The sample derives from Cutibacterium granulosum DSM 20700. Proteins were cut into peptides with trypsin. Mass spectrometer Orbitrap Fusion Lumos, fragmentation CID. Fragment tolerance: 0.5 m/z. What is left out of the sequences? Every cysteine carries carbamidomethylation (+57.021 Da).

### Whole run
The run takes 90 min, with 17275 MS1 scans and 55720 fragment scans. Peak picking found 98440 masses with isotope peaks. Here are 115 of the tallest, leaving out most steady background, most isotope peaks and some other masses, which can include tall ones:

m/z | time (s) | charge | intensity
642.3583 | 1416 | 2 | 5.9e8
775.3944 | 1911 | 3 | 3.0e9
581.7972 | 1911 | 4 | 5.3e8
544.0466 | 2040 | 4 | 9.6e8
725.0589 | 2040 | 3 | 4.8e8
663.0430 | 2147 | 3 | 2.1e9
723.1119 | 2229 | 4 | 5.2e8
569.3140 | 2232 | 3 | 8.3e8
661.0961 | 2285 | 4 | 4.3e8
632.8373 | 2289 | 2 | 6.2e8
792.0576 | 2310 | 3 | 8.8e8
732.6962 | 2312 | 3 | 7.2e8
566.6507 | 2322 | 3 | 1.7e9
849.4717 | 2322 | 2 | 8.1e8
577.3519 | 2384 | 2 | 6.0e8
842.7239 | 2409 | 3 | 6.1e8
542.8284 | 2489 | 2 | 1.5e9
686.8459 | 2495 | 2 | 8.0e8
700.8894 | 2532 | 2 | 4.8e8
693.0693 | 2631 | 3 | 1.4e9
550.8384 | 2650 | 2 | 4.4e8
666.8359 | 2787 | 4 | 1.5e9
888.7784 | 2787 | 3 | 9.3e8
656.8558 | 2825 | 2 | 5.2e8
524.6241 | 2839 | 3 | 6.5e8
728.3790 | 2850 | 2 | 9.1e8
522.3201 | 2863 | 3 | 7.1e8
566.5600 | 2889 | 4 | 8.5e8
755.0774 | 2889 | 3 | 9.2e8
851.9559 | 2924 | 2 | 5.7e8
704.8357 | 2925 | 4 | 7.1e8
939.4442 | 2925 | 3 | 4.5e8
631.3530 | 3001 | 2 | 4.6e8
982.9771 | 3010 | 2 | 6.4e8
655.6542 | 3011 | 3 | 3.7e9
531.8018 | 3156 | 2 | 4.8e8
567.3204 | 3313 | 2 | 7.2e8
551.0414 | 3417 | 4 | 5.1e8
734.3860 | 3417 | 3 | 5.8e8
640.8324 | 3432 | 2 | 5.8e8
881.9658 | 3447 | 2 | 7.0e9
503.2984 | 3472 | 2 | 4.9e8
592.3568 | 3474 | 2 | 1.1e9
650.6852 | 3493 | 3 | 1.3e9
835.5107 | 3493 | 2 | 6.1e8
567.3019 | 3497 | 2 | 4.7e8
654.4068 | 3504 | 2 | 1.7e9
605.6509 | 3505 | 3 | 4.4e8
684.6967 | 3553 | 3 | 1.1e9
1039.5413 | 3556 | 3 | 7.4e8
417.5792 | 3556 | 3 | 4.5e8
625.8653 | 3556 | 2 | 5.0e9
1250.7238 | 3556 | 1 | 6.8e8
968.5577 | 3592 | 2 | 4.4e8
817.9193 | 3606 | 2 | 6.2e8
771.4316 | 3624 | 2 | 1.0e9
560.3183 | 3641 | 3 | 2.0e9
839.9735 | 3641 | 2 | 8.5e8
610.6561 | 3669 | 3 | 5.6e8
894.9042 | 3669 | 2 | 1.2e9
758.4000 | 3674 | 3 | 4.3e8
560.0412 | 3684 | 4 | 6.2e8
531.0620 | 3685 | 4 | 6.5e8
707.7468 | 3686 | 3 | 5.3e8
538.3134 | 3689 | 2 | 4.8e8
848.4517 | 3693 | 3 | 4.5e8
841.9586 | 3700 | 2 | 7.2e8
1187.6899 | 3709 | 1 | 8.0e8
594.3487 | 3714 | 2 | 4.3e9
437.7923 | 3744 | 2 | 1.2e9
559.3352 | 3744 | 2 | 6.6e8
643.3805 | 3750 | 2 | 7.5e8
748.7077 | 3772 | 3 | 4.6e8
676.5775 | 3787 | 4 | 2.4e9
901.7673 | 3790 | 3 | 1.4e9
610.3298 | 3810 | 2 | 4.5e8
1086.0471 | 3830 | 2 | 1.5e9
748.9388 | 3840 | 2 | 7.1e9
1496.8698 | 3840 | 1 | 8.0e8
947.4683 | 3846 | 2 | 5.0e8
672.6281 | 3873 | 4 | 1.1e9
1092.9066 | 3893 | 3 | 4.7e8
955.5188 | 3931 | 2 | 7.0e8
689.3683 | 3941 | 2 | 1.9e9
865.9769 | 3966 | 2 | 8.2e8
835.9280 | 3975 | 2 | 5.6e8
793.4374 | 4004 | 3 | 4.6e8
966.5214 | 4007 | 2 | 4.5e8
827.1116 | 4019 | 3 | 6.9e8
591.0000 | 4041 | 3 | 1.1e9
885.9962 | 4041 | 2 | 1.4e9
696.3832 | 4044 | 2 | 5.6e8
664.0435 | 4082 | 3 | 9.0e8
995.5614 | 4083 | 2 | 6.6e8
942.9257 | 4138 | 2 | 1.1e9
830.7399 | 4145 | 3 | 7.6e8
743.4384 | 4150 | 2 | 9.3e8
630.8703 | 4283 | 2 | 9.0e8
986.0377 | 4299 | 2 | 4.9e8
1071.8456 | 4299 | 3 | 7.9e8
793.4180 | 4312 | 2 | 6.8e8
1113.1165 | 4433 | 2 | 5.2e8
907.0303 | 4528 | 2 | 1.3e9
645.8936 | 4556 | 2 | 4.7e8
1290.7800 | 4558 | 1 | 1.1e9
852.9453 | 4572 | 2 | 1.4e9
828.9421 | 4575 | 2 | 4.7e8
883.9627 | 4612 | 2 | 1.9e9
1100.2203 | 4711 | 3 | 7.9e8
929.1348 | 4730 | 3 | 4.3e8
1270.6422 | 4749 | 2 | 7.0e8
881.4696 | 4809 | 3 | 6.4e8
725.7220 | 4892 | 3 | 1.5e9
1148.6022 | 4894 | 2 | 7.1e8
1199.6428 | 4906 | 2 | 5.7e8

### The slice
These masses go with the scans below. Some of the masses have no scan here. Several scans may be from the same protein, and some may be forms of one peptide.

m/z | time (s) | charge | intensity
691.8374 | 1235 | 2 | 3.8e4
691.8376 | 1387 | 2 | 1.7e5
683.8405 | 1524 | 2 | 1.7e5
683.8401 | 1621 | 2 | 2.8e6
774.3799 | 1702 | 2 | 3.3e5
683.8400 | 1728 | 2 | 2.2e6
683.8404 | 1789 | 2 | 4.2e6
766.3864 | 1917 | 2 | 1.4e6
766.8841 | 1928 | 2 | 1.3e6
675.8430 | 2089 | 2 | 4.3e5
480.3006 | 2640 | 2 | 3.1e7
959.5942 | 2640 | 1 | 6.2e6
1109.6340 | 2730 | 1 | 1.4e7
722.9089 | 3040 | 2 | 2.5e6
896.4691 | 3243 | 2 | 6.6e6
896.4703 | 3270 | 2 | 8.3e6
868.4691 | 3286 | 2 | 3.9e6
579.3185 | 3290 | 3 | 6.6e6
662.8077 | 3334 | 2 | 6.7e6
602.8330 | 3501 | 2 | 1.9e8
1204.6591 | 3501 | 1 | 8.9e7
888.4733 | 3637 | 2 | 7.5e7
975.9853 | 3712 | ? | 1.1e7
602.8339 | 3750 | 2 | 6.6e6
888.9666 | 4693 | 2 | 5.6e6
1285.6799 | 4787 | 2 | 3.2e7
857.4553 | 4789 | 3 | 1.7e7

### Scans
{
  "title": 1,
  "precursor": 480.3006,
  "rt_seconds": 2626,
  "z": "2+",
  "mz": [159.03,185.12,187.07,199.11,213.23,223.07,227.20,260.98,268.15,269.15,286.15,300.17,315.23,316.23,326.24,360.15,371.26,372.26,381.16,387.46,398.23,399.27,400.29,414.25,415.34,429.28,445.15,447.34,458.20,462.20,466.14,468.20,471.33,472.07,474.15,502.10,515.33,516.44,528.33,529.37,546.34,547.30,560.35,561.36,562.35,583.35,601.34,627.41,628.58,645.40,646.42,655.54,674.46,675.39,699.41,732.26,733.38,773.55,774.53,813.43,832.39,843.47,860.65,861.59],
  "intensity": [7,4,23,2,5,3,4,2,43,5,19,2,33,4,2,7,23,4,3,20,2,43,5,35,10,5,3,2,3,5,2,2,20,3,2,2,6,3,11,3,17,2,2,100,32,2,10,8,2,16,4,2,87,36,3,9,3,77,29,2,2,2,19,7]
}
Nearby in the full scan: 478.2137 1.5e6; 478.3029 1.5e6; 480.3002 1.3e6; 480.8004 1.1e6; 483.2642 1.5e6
Peptide: VSVIFVPAK [firm]
From: Succinate--CoA ligase [ADP-forming] subunit alpha (sucD, U1EX27)
Labelled peaks:
159.03,a2
187.07,b2
268.15,b3-18
286.15,b3
315.23,y3
371.26,a4
387.46,y7(2+)
399.27,b4
400.29,b4 iso1
414.25,y4
415.34,y4 iso1
471.33,p-18(2+)
528.33,b5-18
529.37,b5-18 iso1
546.34,b5
547.30,b5 iso1
561.36,y5
562.35,y5 iso1
627.41,b6-18
628.58,b6-18 iso1
645.40,b6
646.42,b6 iso1
674.46,y6
675.39,y6 iso1
773.55,y7
774.53,y7 iso1
843.47,y8-17
860.65,y8
861.59,y8 iso1

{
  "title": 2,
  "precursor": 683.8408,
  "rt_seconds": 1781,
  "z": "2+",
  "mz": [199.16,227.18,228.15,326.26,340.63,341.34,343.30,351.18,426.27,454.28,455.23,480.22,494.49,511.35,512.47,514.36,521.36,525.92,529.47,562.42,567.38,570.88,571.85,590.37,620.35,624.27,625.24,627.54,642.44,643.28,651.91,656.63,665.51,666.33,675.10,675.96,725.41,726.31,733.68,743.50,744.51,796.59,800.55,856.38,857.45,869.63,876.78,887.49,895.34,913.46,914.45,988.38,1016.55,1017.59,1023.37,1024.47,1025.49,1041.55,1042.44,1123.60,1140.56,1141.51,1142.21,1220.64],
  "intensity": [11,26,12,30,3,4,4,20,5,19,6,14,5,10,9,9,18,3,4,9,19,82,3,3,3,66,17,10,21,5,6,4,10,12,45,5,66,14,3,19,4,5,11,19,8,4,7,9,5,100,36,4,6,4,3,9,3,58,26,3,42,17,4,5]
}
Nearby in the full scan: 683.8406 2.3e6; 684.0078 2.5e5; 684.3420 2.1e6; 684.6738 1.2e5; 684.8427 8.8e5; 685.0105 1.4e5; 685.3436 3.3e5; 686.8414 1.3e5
Peptide: IIVQGMTGSEGM(ox)K [firm]
From: Succinate--CoA ligase [ADP-forming] subunit alpha (sucD, U1EX27)
Labelled peaks:
199.16,a2
227.18,b2
326.26,b3
351.18,y3
426.27,a4
454.28,b4
455.23,b4 iso1
480.22,y4
494.49,b5-17
511.35,b5
521.36,y10(2+)
567.38,y5
570.88,y11(2+)
624.27,y6
625.24,y6 iso1
627.54,y12(2+)
642.44,b6
643.28,b6 iso1
675.10,p-18(2+)
725.41,y7
726.31,y7 iso1
743.50,b7
744.51,b7 iso1
800.55,b8
856.38,y8
857.45,y8 iso1
869.63,b9-18
887.49,b9
895.34,y9-18
913.46,y9
914.45,y9 iso1
1016.55,b10
1017.59,b10 iso1
1024.47,y10-17
1025.49,y10-17 iso1
1041.55,y10
1042.44,y10 iso1
1123.60,y11-17
1140.56,y11
1141.51,y11 iso1
1220.64,b12

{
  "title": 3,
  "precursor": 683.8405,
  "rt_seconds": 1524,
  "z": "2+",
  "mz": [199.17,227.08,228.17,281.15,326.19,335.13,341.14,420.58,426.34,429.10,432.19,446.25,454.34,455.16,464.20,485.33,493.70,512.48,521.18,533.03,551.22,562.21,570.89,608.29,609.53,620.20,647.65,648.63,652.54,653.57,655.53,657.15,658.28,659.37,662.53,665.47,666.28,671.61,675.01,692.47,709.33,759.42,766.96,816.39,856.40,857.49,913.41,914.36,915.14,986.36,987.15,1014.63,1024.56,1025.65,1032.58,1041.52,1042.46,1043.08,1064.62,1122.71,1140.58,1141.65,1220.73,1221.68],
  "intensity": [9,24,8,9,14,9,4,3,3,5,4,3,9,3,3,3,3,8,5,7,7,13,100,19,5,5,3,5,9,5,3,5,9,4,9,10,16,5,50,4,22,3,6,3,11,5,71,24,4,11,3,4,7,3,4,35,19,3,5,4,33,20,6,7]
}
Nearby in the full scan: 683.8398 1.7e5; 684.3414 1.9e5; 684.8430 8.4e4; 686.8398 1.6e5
Same precursor as scan 2, but 4 min earlier. A modification may sit on another residue here, which would move the fragments between the two sites. Shared peaks include that scan's b3, b4, b12, y8, y9, y10, y11 and y11(2+).
Peptide: IIVQGM(ox)TGSEGMK [firm]
From: Succinate--CoA ligase [ADP-forming] subunit alpha (sucD, U1EX27)
Labelled peaks:
199.17,a2
227.08,b2
326.19,b3
335.13,y3
426.34,a4
446.25,y4-18
454.34,b4
455.16,b4 iso1
464.20,y4
512.48,y10-18(2+)
551.22,y5
570.89,y11(2+)
608.29,y6
658.28,b6
659.37,b6 iso1
675.01,p-18(2+)
709.33,y7
759.42,b7
816.39,b8
856.40,y8
857.49,y8 iso1
913.41,y9
914.36,y9 iso1
1014.63,b10-18
1024.56,y10-17
1025.65,y10-17 iso1
1032.58,b10
1041.52,y10
1042.46,y10 iso1
1140.58,y11
1141.65,y11 iso1
1220.73,b12

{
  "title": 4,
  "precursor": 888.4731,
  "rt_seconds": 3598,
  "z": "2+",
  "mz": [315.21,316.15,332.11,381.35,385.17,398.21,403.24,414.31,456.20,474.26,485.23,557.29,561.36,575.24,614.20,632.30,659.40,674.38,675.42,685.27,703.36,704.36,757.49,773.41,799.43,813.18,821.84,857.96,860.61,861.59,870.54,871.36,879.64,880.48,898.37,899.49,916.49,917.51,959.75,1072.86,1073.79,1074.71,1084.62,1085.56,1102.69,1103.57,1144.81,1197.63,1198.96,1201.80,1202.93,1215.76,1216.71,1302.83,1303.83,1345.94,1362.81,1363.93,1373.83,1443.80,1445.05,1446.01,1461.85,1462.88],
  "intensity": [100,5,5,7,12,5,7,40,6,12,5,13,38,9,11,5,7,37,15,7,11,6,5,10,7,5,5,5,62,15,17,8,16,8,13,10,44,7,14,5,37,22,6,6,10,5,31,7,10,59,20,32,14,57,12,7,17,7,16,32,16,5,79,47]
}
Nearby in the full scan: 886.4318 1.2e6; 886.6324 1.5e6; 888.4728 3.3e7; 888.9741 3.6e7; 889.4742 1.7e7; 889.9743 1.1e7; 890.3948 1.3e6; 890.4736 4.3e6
Against scan 1, this peptide measures about 816.35 Da heavier. The peaks in common include scan 1's y3, y4, y5, y6 and y8. Moved by the same mass: that scan's b3 to 1102.69 (b12 here), b4 to 1215.76 (b13 here), b5 to 1362.81 (b14 here), b6 to 1461.85 (b15 here).
Peptide: EAMAATGANVSVIFVPAK [firm]
From: Succinate--CoA ligase [ADP-forming] subunit alpha (sucD, U1EX27)
Labelled peaks:
315.21,y3
332.11,b3
385.17,b4-18
403.24,b4
414.31,y4
456.20,b5-18
474.26,b5
557.29,b6-18
561.36,y5
575.24,b6
632.30,b7
674.38,y6
685.27,b8-18
703.36,b8
704.36,b8 iso1
799.43,b9-18
860.61,y8
861.59,y8 iso1
879.64,p-18(2+)
916.49,b10
917.51,b10 iso1
959.75,y9
1073.79,y10
1074.71,y10 iso1
1084.62,b12-18
1102.69,b12
1103.57,b12 iso1
1144.81,y11
1197.63,b13-18
1201.80,y12
1202.93,y12 iso1
1215.76,b13
1216.71,b13 iso1
1302.83,y13
1303.83,y13 iso1
1362.81,b14
1363.93,b14 iso1
1373.83,y14
1443.80,b15-18
1445.05,y15
1446.01,y15 iso1
1461.85,b15
1462.88,b15 iso1

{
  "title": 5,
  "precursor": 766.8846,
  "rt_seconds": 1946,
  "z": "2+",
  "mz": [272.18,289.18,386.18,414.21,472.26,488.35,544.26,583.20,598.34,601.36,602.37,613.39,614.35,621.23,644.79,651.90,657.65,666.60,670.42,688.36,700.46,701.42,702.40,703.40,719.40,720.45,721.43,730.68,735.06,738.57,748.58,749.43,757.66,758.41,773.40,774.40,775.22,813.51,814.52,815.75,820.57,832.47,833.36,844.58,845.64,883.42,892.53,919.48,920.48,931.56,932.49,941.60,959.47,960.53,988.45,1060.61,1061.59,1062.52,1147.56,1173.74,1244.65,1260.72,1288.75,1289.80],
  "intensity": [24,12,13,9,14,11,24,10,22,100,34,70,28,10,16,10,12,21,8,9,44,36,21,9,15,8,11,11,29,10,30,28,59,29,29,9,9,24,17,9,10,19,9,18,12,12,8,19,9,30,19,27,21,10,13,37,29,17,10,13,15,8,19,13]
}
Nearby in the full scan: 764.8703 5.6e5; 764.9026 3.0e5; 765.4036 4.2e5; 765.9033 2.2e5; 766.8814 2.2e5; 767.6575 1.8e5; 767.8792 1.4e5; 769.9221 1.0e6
Peptide: MIDSGSQIVGGTNPR as its M+1 isotope [firm]
From: Succinate--CoA ligase [ADP-forming] subunit alpha (sucD, U1EX27)
Labelled peaks:
272.18,y2
386.18,y3
544.26,y5
601.36,y6
602.37,y6 iso1
700.46,y7
719.40,b7
720.45,b7 iso1
757.66,p-18(2+)
813.51,y8
832.47,b8
833.36,b8 iso1
931.56,b9
932.49,b9 iso1
941.60,y9
988.45,b10
1260.72,b13

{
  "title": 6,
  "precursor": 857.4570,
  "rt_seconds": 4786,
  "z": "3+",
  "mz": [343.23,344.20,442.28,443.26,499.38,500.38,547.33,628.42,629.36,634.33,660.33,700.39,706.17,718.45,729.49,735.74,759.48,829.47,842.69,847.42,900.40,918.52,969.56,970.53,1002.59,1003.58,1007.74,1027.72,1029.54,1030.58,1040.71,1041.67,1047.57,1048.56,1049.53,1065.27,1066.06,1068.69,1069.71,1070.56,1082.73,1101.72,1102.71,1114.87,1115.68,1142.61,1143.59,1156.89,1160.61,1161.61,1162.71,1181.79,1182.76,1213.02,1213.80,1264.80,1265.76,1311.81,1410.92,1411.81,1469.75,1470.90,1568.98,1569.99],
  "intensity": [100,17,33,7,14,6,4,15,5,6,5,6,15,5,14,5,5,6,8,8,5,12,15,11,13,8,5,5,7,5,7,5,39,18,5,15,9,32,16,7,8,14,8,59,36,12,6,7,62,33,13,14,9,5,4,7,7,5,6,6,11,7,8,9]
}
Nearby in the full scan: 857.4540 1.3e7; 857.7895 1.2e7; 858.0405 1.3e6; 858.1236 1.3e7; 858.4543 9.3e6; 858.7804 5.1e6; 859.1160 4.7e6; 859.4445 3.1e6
Peptide: SAVMESIEAEIPLVVCITEGVPVK [firm]
From: Succinate--CoA ligase [ADP-forming] subunit alpha (sucD, U1EX27)
Labelled peaks:
343.23,y3
442.28,y4
443.26,y4 iso1
499.38,y5
500.38,y5 iso1
628.42,y6
700.39,b7-18
706.17,y13(2+)
718.45,b7
729.49,y7
829.47,b8-18
842.69,y8
847.42,b8
900.40,b9-18
918.52,b9
1002.59,y9
1003.58,y9 iso1
1029.54,b10-18
1030.58,b10-18 iso1
1047.57,b10
1048.56,b10 iso1
1065.27,b20(2+)
1082.73,y20-18(2+)
1101.72,y10
1102.71,y10 iso1
1114.87,b21(2+)
1142.61,b11-18
1143.59,b11-18 iso1
1160.61,b11
1161.61,b11 iso1
1410.92,y13
1411.81,y13 iso1
1469.75,b14
1470.90,b14 iso1
1568.98,b15
1569.99,b15 iso1

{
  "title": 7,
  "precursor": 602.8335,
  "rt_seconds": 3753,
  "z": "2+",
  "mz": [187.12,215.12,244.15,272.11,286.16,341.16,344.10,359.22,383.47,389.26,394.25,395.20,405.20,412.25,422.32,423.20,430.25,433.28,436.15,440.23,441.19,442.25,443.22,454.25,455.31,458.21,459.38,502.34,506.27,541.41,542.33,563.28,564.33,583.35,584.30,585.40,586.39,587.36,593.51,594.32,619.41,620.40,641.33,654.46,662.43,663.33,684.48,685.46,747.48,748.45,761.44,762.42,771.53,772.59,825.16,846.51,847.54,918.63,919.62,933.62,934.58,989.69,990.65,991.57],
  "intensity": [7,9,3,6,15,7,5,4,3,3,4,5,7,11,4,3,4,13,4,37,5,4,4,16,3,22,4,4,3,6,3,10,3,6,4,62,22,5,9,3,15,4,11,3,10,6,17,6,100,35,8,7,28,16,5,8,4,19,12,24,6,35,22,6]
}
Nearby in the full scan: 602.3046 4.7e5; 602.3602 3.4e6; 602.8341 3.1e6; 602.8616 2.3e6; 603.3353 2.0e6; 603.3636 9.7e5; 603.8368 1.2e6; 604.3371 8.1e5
Peptide: DGVSVPVFGTVK [good]
From: Succinate--CoA ligase [ADP-forming] subunit alpha (sucD, U1EX27)
Labelled peaks:
244.15,a3
272.11,b3
341.16,b4-18
359.22,b4
430.25,a5
440.23,b5-18
441.19,b5-18 iso1
458.21,b5
459.38,b5 iso1
654.46,b7
747.48,y7
748.45,y7 iso1
846.51,y8
847.54,y8 iso1
933.62,y9
934.58,y9 iso1

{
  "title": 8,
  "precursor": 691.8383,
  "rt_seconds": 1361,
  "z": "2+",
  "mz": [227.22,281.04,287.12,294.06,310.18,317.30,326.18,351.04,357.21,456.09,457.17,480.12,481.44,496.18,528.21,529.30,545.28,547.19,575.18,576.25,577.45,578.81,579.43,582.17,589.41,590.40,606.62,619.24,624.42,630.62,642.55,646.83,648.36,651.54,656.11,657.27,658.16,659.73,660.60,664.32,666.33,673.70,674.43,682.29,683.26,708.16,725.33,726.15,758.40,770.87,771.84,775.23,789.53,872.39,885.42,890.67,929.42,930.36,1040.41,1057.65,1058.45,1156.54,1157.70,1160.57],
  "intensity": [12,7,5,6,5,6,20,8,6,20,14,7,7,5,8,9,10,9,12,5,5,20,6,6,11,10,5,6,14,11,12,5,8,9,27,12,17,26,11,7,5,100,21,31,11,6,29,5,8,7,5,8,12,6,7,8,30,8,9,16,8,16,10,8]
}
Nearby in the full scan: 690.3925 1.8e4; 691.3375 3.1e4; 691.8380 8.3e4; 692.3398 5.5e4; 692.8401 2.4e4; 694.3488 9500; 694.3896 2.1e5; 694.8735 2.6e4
Compared with scan 2, the neutral mass is about 16.00 Da heavier. The peaks in common include scan 2's b2, b3, y3, y4, y6 and y7. Moved by the same mass, divided by the ion's charge: scan 2's y8 to 872.39, y9 to 929.42, y10 to 1057.65, y10(2+) to 529.30, y11 to 1156.54.
Peptide: IIVQGM(ox)TGSEGM(ox)K [firm]
From: Succinate--CoA ligase [ADP-forming] subunit alpha (sucD, U1EX27)
Labelled peaks:
227.22,b2
294.06,y2
326.18,b3
351.04,y3
480.12,y4
529.30,y10(2+)
578.81,y11(2+)
624.42,y6
725.33,y7
726.15,y7 iso1
872.39,y8
885.42,b9-18
929.42,y9
930.36,y9 iso1
1040.41,y10-17
1057.65,y10
1058.45,y10 iso1
1156.54,y11
1157.70,y11 iso1

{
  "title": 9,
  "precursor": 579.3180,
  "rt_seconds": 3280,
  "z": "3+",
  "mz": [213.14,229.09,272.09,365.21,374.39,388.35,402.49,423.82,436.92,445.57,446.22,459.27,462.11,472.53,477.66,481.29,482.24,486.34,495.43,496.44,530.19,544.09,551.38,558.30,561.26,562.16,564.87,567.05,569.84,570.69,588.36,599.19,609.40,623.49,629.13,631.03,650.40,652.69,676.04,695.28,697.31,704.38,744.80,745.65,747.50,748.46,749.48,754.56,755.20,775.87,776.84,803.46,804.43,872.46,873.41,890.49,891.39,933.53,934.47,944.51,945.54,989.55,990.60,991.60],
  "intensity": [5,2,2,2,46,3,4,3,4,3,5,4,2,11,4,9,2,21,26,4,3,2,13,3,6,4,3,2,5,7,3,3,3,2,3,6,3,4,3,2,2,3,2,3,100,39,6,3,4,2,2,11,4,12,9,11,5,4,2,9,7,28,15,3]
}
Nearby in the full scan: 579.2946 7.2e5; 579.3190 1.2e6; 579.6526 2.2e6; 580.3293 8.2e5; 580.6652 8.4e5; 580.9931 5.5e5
Against scan 7, the neutral mass is about 531.28 Da heavier. The peaks in common include that scan's y7 and y9. Moved by the same mass: that scan's b3 to 803.46 (b7 here), b4 to 890.49 (b8 here), b5 to 989.55 (b9 here).
Peptide: VEFRDGVSVPVFGTVK [firm]
From: Succinate--CoA ligase [ADP-forming] subunit alpha (sucD, U1EX27)
Labelled peaks:
229.09,b2
374.39,y7(2+)
423.82,y8(2+)
486.34,b9-18(2+)
495.43,b9(2+)
551.38,y5
650.40,y6
704.38,b6
747.50,y7
748.46,y7 iso1
754.56,y14(2+)
803.46,b7
804.43,b7 iso1
872.46,b8-18
873.41,b8-18 iso1
890.49,b8
891.39,b8 iso1
933.53,y9
934.47,y9 iso1
989.55,b9
990.60,b9 iso1

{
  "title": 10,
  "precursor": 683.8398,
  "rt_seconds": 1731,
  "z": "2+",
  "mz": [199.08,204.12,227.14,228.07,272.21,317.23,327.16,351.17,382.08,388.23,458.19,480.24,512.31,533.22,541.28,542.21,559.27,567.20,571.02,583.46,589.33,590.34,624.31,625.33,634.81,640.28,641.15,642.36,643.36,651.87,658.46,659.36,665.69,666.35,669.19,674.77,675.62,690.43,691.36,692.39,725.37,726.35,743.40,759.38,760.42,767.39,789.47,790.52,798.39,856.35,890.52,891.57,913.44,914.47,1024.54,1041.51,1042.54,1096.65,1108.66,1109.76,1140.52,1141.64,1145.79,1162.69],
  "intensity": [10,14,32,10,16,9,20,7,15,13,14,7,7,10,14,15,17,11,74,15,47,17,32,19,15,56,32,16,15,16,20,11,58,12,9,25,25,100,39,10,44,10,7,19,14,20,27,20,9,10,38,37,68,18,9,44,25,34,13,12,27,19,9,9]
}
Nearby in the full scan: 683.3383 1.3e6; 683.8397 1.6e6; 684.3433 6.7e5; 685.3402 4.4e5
Same precursor as scan 3, but 3 min later. A modification may sit on another residue here, which would move the fragments between the two sites. Shared peaks include scan 3's b2, y8, y9, y10, y11 and y11(2+).
Peptide: IIVQGMTGSEGM(ox)K [firm]
From: Succinate--CoA ligase [ADP-forming] subunit alpha (sucD, U1EX27)
Labelled peaks:
227.14,b2
351.17,y3
480.24,y4
512.31,y10-18(2+)
567.20,y5
571.02,y11(2+)
624.31,y6
674.77,p-18(2+)
725.37,y7
726.35,y7 iso1
743.40,b7
856.35,y8
913.44,y9
914.47,y9 iso1
1041.51,y10
1042.54,y10 iso1
1140.52,y11
1141.64,y11 iso1

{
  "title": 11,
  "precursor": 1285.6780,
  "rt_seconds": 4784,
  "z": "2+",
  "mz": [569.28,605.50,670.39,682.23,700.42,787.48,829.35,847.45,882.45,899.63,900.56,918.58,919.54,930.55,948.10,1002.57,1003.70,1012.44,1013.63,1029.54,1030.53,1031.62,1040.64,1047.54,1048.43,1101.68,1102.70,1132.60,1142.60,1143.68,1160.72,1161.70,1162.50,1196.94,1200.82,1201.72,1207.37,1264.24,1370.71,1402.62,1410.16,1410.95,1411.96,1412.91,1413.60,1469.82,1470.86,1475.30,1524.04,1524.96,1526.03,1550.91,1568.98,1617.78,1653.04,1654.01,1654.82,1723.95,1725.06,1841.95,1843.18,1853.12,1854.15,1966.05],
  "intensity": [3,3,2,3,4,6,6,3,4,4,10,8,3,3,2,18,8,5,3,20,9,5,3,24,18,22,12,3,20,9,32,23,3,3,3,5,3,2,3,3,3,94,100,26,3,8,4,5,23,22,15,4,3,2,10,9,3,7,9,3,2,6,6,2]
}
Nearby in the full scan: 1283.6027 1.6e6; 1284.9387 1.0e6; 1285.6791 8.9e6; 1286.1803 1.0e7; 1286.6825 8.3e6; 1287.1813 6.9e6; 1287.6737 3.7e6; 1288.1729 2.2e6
Same neutral mass as scan 6, in a different charge state and at about the same time. The peaks in common include scan 6's b9, b10, b11, b14, b15, y9, y10 and y13.
Peptide: SAVMESIEAEIPLVVCITEGVPVK [good]
From: Succinate--CoA ligase [ADP-forming] subunit alpha (sucD, U1EX27)
Labelled peaks:
605.50,b6
700.42,b7-18
829.35,b8-18
847.45,b8
900.56,b9-18
918.58,b9
919.54,b9 iso1
1002.57,y9
1003.70,y9 iso1
1029.54,b10-18
1030.53,b10-18 iso1
1047.54,b10
1048.43,b10 iso1
1101.68,y10
1102.70,y10 iso1
1132.60,a11
1142.60,b11-18
1143.68,b11-18 iso1
1160.72,b11
1161.70,b11 iso1
1200.82,y11
1370.71,b13
1410.95,y13
1411.96,y13 iso1
1469.82,b14
1470.86,b14 iso1
1524.04,y14
1524.96,y14 iso1
1550.91,b15-18
1568.98,b15
1653.04,y15
1654.01,y15 iso1
1723.95,y16
1725.06,y16 iso1
1841.95,b17
1853.12,y17
1854.15,y17 iso1
1966.05,y18

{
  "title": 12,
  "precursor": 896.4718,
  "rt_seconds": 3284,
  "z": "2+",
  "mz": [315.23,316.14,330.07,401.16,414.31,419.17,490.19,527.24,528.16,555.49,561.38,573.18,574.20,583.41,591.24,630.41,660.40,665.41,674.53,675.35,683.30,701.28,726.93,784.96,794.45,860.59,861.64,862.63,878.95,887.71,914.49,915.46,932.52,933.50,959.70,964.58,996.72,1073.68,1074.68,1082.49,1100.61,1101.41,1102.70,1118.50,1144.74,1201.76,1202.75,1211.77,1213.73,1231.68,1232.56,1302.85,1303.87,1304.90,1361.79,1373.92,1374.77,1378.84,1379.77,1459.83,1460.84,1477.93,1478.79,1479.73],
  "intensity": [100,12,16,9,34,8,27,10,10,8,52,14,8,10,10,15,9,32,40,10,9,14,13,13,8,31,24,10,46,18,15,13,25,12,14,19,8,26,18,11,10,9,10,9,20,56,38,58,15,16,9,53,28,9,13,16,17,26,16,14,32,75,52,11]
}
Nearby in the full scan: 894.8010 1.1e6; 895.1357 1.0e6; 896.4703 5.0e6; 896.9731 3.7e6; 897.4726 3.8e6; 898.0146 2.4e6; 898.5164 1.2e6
Relative to scan 4, this peptide measures about 16.00 Da heavier. Recurring here: that scan's y6, y8, y9, y10, y11, y12, y13 and y14. Shifted by that mass: scan 4's b4 to 419.17, b5 to 490.19, b6 to 591.24, b10 to 932.52, b12 to 1118.50.
Peptide: EAM(ox)AATGANVSVIFVPAK [firm]
From: Succinate--CoA ligase [ADP-forming] subunit alpha (sucD, U1EX27)
Labelled peaks:
315.23,y3
401.16,b4-18
414.31,y4
419.17,b4
490.19,b5
561.38,y5
573.18,y11(2+) or b6-18
591.24,b6
630.41,b7-18
674.53,y6
675.35,y6 iso1
701.28,b8-18
860.59,y8
887.71,p-18(2+)
914.49,b10-18
932.52,b10
933.50,b10 iso1
959.70,y9
1073.68,y10
1074.68,y10 iso1
1100.61,b12-18
1101.41,b12-18 iso1
1118.50,b12
1144.74,y11
1201.76,y12
1202.75,y12 iso1
1213.73,b13-18
1231.68,b13
1232.56,b13 iso1
1302.85,y13
1303.87,y13 iso1
1361.79,b14-17
1373.92,y14
1378.84,b14
1379.77,b14 iso1
1459.83,b15-18
1477.93,b15
1478.79,b15 iso1

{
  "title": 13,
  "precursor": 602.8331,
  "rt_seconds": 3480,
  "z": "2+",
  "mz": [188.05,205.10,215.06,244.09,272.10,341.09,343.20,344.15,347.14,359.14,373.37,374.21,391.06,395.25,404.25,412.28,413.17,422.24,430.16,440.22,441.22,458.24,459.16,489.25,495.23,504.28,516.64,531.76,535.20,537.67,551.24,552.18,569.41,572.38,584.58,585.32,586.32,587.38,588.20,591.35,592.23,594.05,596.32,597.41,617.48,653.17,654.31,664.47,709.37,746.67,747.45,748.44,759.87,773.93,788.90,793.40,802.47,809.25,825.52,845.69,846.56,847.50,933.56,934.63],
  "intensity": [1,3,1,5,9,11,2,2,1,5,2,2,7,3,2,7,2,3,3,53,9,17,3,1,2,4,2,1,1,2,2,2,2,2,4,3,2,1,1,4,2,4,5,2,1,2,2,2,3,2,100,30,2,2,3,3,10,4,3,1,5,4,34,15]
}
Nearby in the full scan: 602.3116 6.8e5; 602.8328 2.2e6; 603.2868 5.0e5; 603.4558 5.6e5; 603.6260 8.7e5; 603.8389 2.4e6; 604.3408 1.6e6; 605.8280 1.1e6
Same precursor as scan 7, but 5 min earlier. Shared peaks include that scan's b3, b4, b5, y7, y8 and y9.
Peptide: DGVSVPVFGTVK [firm]
From: Succinate--CoA ligase [ADP-forming] subunit alpha (sucD, U1EX27)
Labelled peaks:
244.09,a3
272.10,b3
341.09,b4-18
359.14,b4
404.25,y4
430.16,a5
440.22,b5-18
441.22,b5-18 iso1
458.24,b5
459.16,b5 iso1
551.24,y5
747.45,y7
748.44,y7 iso1
846.56,y8
933.56,y9
934.63,y9 iso1

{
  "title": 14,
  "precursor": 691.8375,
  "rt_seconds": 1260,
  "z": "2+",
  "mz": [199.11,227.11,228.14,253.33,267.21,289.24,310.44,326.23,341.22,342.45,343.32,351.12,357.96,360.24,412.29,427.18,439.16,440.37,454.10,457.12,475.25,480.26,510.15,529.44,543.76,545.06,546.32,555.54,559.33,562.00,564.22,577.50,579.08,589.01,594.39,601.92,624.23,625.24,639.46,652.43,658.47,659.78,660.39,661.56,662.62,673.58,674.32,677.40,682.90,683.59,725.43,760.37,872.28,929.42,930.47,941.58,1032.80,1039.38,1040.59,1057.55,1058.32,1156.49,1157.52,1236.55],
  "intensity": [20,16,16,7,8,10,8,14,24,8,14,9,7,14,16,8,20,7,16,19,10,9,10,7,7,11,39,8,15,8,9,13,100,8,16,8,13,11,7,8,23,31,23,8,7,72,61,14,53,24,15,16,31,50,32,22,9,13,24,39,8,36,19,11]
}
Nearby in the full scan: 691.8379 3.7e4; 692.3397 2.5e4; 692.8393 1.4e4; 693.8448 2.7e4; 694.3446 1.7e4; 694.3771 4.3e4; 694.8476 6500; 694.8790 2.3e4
The same precursor as scan 8, but 2 min earlier. The peaks in common include scan 8's y6, y7, y8, y9, y10, y10(2+), y11 and y11(2+).
Peptide: IIVQGM(ox)TGSEGM(ox)K [firm]
From: Succinate--CoA ligase [ADP-forming] subunit alpha (sucD, U1EX27)
Labelled peaks:
199.11,a2
227.11,b2
326.23,b3
351.12,y3
454.10,b4
480.26,y4
529.44,y10(2+)
579.08,y11(2+)
624.23,y6
658.47,b6
682.90,p-18(2+)
725.43,y7
872.28,y8
929.42,y9
930.47,y9 iso1
1039.38,y10-18
1057.55,y10
1156.49,y11
1157.52,y11 iso1
1236.55,b12

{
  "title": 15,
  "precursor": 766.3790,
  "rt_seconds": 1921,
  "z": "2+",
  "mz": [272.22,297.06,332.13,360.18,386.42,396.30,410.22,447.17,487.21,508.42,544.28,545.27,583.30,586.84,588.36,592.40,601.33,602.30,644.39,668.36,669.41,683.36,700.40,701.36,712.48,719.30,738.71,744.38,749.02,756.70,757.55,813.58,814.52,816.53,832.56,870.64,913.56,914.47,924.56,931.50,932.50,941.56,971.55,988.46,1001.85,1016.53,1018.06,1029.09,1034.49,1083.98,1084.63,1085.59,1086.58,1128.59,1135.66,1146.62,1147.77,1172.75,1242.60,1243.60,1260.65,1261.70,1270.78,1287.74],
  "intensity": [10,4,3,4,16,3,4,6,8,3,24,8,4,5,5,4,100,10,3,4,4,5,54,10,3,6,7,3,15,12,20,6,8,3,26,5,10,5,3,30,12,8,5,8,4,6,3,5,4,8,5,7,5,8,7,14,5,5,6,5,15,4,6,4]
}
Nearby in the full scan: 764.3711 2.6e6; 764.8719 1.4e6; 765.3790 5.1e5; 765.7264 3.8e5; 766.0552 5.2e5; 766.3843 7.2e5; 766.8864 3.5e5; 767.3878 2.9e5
Peptide: MIDSGSQIVGGTNPR [firm]
From: Succinate--CoA ligase [ADP-forming] subunit alpha (sucD, U1EX27)
Labelled peaks:
272.22,y2
332.13,a3
360.18,b3
386.42,y3
447.17,b4
487.21,y4
544.28,y5
545.27,y5 iso1
583.30,y6-18
586.84,y12(2+)
601.33,y6
602.30,y6 iso1
644.39,y13(2+)
683.36,y7-17
700.40,y7
719.30,b7
757.55,p-18(2+)
813.58,y8
814.52,b8-18
832.56,b8
913.56,b9-18
924.56,y9-17
931.50,b9
932.50,b9 iso1
941.56,y9
971.55,b10-17
988.46,b10
1085.59,y11
1086.58,y11 iso1
1128.59,b12-18
1146.62,b12
1147.77,b12 iso1
1172.75,y12
1242.60,b13-18
1260.65,b13
1261.70,b13 iso1
1287.74,y13

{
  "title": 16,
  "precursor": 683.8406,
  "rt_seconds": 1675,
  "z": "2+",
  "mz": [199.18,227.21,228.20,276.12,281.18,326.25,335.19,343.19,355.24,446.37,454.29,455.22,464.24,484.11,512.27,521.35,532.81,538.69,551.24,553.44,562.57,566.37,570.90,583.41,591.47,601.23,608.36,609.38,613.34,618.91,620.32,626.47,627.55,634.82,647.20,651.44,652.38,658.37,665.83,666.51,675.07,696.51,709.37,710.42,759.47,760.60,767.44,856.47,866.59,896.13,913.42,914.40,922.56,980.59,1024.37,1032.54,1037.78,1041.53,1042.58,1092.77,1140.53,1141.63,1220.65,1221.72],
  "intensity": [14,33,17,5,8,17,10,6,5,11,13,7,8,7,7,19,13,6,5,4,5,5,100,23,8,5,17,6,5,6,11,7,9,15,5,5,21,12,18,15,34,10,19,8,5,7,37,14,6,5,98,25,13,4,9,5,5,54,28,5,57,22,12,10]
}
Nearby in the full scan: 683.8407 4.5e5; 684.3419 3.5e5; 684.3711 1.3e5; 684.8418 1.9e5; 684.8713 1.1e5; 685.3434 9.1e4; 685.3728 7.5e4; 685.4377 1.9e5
Same precursor as scan 3, but 3 min later. Recurring here: scan 3's y5, y6, y7, y8, y9, y10, y11 and y11(2+).
Peptide: IIVQGM(ox)TGSEGMK [firm]
From: Succinate--CoA ligase [ADP-forming] subunit alpha (sucD, U1EX27)
Labelled peaks:
199.18,a2
227.21,b2
326.25,b3
335.19,y3
355.24,y7(2+)
454.29,b4
464.24,y4
512.27,y10-18(2+)
521.35,y10(2+)
551.24,y5
570.90,y11(2+)
608.36,y6
609.38,y6 iso1
627.55,y12(2+)
658.37,b6
675.07,p-18(2+)
709.37,y7
710.42,y7 iso1
759.47,b7
856.47,y8
913.42,y9
914.40,y9 iso1
1024.37,y10-17
1032.54,b10
1041.53,y10
1042.58,y10 iso1
1140.53,y11
1141.63,y11 iso1
1220.65,b12
1221.72,b12 iso1

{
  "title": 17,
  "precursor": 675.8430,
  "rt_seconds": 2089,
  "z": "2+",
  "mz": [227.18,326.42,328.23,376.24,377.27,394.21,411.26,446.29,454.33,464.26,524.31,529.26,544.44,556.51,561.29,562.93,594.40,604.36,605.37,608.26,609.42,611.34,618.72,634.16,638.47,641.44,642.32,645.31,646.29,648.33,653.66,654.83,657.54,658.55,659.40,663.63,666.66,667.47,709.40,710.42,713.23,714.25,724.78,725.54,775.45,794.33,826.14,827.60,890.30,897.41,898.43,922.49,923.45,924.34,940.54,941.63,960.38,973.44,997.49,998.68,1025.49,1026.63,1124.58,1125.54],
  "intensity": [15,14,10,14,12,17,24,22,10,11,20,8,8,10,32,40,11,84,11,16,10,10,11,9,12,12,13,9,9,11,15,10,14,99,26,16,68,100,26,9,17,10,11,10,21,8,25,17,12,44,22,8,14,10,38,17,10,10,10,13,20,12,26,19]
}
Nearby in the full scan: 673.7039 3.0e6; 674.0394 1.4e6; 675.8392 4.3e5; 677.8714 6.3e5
Against scan 10, this peptide measures about 15.99 Da lighter. Shared peaks include that scan's b2. Moved by the same mass: that scan's y4 to 464.26, y6 to 608.26, y7 to 709.40, y9 to 897.41, y10 to 1025.49.
Peptide: IIVQGMTGSEGMK [firm]
From: Succinate--CoA ligase [ADP-forming] subunit alpha (sucD, U1EX27)
Labelled peaks:
227.18,b2
326.42,b3
446.29,y4-18
454.33,b4
464.26,y4
562.93,y11(2+)
608.26,y6
642.32,b6
666.66,p-18(2+)
709.40,y7
710.42,y7 iso1
897.41,y9
898.43,y9 iso1
1025.49,y10
1026.63,y10 iso1
1124.58,y11
1125.54,y11 iso1

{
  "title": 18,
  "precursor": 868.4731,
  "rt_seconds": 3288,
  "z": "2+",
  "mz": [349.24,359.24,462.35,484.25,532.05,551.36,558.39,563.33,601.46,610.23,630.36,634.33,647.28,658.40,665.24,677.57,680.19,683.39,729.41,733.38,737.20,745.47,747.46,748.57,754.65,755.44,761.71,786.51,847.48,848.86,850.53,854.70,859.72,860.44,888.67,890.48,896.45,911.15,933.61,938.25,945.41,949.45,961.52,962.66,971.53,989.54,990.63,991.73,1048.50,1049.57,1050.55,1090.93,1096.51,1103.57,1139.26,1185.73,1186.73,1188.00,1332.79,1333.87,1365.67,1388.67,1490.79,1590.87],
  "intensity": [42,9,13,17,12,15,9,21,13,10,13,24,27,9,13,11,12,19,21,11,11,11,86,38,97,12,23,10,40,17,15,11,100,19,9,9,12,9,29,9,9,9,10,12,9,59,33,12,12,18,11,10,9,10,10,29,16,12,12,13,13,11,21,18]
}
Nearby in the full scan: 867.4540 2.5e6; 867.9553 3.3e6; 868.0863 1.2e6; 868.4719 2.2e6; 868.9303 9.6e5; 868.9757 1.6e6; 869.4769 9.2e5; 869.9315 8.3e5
Same neutral mass as scan 9, in a different charge state and at about the same time. The peaks in common include that scan's b8, b9, y5, y7, y9 and y14(2+).
Peptide: VEFRDGVSVPVFGTVK [firm]
From: Succinate--CoA ligase [ADP-forming] subunit alpha (sucD, U1EX27)
Labelled peaks:
551.36,y5
630.36,b5-17
647.28,b5
747.46,y7
748.57,y7 iso1
754.65,y14(2+)
786.51,b7-17
859.72,p-18(2+)
890.48,b8
933.61,y9
961.52,a9
971.53,b9-18
989.54,b9
990.63,b9 iso1
1185.73,b11
1186.73,b11 iso1
1332.79,b12
1490.79,b14

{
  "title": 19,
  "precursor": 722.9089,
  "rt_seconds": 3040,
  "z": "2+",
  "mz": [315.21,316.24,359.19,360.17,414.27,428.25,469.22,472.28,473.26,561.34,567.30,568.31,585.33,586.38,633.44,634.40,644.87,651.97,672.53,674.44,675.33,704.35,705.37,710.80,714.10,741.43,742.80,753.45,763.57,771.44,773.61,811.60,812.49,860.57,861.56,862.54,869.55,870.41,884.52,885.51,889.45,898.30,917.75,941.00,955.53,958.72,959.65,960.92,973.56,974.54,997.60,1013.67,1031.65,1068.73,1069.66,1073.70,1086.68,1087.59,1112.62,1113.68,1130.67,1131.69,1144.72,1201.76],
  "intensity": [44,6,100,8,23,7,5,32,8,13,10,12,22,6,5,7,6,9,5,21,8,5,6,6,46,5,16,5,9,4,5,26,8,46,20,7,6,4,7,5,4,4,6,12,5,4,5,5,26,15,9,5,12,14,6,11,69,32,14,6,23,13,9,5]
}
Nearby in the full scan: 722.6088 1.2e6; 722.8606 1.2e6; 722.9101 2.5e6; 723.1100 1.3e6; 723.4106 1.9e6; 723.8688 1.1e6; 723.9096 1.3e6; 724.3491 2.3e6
Compared with scan 4, this peptide measures about 331.13 Da lighter. Shared peaks include scan 4's y4, y5, y6, y8, y9, y10, y11 and y12. Shifted by that mass: that scan's b10 to 585.33 (b7 here), b12 to 771.44 (b9 here), b13 to 884.52 (b10 here), b14 to 1031.65 (b11 here), b15 to 1130.67 (b12 here).
Peptide: AATGANVSVIFVPAK [firm]
From: Succinate--CoA ligase [ADP-forming] subunit alpha (sucD, U1EX27)
Labelled peaks:
315.21,y3
414.27,y4
469.22,b6-17
561.34,y5
567.30,b7-18
568.31,b7-17
585.33,b7
586.38,b7 iso1
651.97,y13(2+)
674.44,y6
675.33,y6 iso1
714.10,p-18(2+)
753.45,b9-18
771.44,b9
773.61,y7
860.57,y8
861.56,y8 iso1
884.52,b10
885.51,b10 iso1
959.65,y9
1013.67,b11-18
1031.65,b11
1073.70,y10
1112.62,b12-18
1130.67,b12
1131.69,b12 iso1
1144.72,y11
1201.76,y12

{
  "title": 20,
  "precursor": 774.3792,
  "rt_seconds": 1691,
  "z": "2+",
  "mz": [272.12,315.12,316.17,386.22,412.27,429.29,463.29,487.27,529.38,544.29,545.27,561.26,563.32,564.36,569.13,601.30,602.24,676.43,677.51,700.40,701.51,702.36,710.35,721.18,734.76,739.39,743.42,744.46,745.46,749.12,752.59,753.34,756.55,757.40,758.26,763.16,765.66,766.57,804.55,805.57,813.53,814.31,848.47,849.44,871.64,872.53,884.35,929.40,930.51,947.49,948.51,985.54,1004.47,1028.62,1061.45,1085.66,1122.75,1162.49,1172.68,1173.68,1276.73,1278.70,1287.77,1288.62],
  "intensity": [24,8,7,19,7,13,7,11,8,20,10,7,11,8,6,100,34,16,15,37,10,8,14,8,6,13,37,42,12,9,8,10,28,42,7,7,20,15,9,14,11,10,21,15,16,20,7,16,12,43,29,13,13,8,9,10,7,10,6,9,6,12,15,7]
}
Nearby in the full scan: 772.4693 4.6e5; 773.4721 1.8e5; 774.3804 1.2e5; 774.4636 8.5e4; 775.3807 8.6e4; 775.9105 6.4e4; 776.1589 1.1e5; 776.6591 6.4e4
Relative to scan 15, the neutral mass is about 16.00 Da heavier. The peaks in common include that scan's y4, y5, y6, y7, y8, y11, y12 and y13. Moved by the same mass: scan 15's b4 to 463.29, b8 to 848.47, b9 to 947.49, b10 to 1004.47, b12 to 1162.49.
Peptide: M(ox)IDSGSQIVGGTNPR [firm]
From: Succinate--CoA ligase [ADP-forming] subunit alpha (sucD, U1EX27)
Labelled peaks:
272.12,y2
386.22,y3
463.29,b4
487.27,y4
544.29,y5
601.30,y6
602.24,y6 iso1
700.40,y7
701.51,y7 iso1
765.66,p-18(2+)
813.53,y8
848.47,b8
929.40,b9-18
930.51,b9-18 iso1
947.49,b9
948.51,b9 iso1
1004.47,b10
1028.62,y10
1061.45,b11
1085.66,y11
1162.49,b12
1172.68,y12
1276.73,b13
1287.77,y13
1288.62,y13 iso1

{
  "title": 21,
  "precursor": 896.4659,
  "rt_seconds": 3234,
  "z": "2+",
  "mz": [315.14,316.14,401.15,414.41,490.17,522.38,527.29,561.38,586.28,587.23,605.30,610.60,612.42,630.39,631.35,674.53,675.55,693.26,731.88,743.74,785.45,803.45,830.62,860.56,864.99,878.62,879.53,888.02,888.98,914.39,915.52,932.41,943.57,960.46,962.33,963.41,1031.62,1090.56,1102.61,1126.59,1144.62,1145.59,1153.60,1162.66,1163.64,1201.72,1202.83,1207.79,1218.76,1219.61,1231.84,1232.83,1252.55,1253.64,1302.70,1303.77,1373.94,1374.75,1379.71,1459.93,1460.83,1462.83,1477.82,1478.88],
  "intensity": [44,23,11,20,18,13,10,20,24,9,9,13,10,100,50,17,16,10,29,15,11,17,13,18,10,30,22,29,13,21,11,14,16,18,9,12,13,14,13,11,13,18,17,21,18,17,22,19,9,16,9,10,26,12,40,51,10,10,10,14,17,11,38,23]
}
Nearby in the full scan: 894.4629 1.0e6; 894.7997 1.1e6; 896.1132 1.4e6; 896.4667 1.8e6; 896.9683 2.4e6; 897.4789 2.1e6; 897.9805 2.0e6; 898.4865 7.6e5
The same precursor as scan 12. The peaks in common include scan 12's y4, y5, y6, y8, y11, y12, y13 and y14.
Peptide: EAM(ox)AATGANVSVIFVPAK [good]
From: Succinate--CoA ligase [ADP-forming] subunit alpha (sucD, U1EX27)
Labelled peaks:
315.14,y3
401.15,b4-18
414.41,y4
490.17,b5
561.38,y5
630.39,b7-18
631.35,b7-18 iso1
674.53,y6
860.56,y8
914.39,b10-18
915.52,b10-18 iso1
932.41,b10
1144.62,y11
1201.72,y12
1302.70,y13
1373.94,y14
1374.75,y14 iso1
1460.83,b15-17
1477.82,b15
1478.88,b15 iso1

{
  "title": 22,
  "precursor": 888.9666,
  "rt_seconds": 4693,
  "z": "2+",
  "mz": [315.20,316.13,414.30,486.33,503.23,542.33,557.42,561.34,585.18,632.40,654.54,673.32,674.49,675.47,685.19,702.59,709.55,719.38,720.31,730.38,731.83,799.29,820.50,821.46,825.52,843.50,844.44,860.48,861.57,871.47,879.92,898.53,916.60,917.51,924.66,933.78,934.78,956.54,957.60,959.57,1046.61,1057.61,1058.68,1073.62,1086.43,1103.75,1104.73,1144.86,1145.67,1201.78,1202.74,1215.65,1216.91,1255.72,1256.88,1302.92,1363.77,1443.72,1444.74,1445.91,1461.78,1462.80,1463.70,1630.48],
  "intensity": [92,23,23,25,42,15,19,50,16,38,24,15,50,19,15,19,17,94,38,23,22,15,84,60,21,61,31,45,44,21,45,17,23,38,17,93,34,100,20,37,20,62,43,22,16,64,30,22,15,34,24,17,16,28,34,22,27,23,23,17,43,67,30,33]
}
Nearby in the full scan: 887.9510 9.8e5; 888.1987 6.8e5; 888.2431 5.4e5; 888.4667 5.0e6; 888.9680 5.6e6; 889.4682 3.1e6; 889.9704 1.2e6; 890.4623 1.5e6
Against scan 4, this peptide measures about 0.99 Da heavier. Recurring here: scan 4's b7, y3, y4, y5, y6, y8 and y9.
Peptide: EAMAATGAN(deam)VSVIFVPAK [fair]; EAMAATGANVSVIFVPAK as its M+1 isotope [speculative]
From: Succinate--CoA ligase [ADP-forming] subunit alpha (sucD, U1EX27)
Labelled peaks under the best match:
315.20,y3
414.30,y4
557.42,b6-18
561.34,y5
632.40,b7
674.49,y6
685.19,b8-18
860.48,y8
879.92,p-18(2+)
917.51,b10
959.57,y9
1086.43,b12-17
1103.75,b12
1104.73,b12 iso1
1363.77,b14
1444.74,b15-18
1462.80,b15
1463.70,b15 iso1

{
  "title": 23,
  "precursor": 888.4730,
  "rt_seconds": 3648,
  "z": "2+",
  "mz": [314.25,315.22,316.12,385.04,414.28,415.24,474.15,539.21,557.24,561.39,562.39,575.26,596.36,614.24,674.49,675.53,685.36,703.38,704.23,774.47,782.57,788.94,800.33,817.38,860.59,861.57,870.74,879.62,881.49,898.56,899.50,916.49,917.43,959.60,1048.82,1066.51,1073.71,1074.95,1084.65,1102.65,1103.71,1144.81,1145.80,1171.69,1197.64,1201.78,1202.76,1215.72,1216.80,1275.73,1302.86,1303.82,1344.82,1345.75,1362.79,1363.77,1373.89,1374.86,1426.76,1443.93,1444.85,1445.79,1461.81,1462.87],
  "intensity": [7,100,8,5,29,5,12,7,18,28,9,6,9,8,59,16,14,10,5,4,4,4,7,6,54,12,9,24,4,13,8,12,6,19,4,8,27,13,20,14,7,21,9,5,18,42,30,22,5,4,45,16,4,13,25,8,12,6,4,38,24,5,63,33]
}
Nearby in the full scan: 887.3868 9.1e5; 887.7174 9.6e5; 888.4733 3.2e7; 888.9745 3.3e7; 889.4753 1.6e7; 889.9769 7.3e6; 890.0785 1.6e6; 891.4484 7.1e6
The same precursor as scan 4. Shared peaks include scan 4's y6, y8, y9, y10, y11, y12, y13 and y14.
Peptide: EAMAATGANVSVIFVPAK [firm]
From: Succinate--CoA ligase [ADP-forming] subunit alpha (sucD, U1EX27)
Labelled peaks:
314.25,b3-18
315.22,y3
385.04,b4-18
414.28,y4
415.24,y4 iso1
474.15,b5
557.24,b6-18
561.39,y5
562.39,y5 iso1
575.26,b6
614.24,b7-18
674.49,y6
675.53,y6 iso1
685.36,b8-18
703.38,b8
704.23,b8 iso1
800.33,b9-17
817.38,b9
860.59,y8
861.57,y8 iso1
879.62,p-18(2+)
898.56,b10-18
916.49,b10
917.43,b10 iso1
959.60,y9
1073.71,y10
1084.65,b12-18
1102.65,b12
1103.71,b12 iso1
1144.81,y11
1145.80,y11 iso1
1197.64,b13-18
1201.78,y12
1202.76,y12 iso1
1215.72,b13
1216.80,b13 iso1
1302.86,y13
1303.82,y13 iso1
1344.82,b14-18
1345.75,b14-17
1362.79,b14
1363.77,b14 iso1
1373.89,y14
1374.86,y14 iso1
1426.76,y15-18
1443.93,b15-18
1461.81,b15
1462.87,b15 iso1

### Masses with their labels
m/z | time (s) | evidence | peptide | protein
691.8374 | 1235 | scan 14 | IIVQGM(ox)TGSEGM(ox)K | sucD
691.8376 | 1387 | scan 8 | IIVQGM(ox)TGSEGM(ox)K | sucD
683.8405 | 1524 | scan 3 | IIVQGM(ox)TGSEGMK | sucD
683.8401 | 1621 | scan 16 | IIVQGM(ox)TGSEGMK | sucD
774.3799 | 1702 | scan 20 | M(ox)IDSGSQIVGGTNPR | sucD
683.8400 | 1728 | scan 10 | IIVQGMTGSEGM(ox)K | sucD
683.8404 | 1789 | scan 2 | IIVQGMTGSEGM(ox)K | sucD
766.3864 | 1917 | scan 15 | MIDSGSQIVGGTNPR | sucD
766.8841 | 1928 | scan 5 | MIDSGSQIVGGTNPR as its M+1 isotope | sucD
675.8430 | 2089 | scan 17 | IIVQGMTGSEGMK | sucD
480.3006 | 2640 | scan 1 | VSVIFVPAK | sucD
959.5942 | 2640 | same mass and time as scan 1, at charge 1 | VSVIFVPAK | sucD
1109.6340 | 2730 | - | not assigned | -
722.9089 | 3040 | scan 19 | AATGANVSVIFVPAK | sucD
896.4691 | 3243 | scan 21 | EAM(ox)AATGANVSVIFVPAK | sucD
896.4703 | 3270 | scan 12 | EAM(ox)AATGANVSVIFVPAK | sucD
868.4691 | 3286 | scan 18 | VEFRDGVSVPVFGTVK | sucD
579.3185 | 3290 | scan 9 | VEFRDGVSVPVFGTVK | sucD
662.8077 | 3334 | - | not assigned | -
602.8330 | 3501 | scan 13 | DGVSVPVFGTVK | sucD
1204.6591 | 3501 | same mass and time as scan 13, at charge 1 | DGVSVPVFGTVK | sucD
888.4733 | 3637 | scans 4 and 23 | EAMAATGANVSVIFVPAK | sucD
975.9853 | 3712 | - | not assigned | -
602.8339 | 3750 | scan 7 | DGVSVPVFGTVK | sucD
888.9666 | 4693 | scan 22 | EAMAATGAN(deam)VSVIFVPAK (uncertain) | sucD
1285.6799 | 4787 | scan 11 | SAVMESIEAEIPLVVCITEGVPVK | sucD
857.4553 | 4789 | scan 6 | SAVMESIEAEIPLVVCITEGVPVK | sucD

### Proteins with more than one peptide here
- Scans 1, 2, 3, 4, 5, 6, 7, 8, 9, 10, 11, 12, 13, 14, 15, 16, 17, 18, 19, 20, 21, 22 and 23: 8 peptides of Succinate--CoA ligase [ADP-forming] subunit alpha (sucD, U1EX27). These scans cover residues 11-23, 28-42, 48-81 and 85-108 of its 297 residues.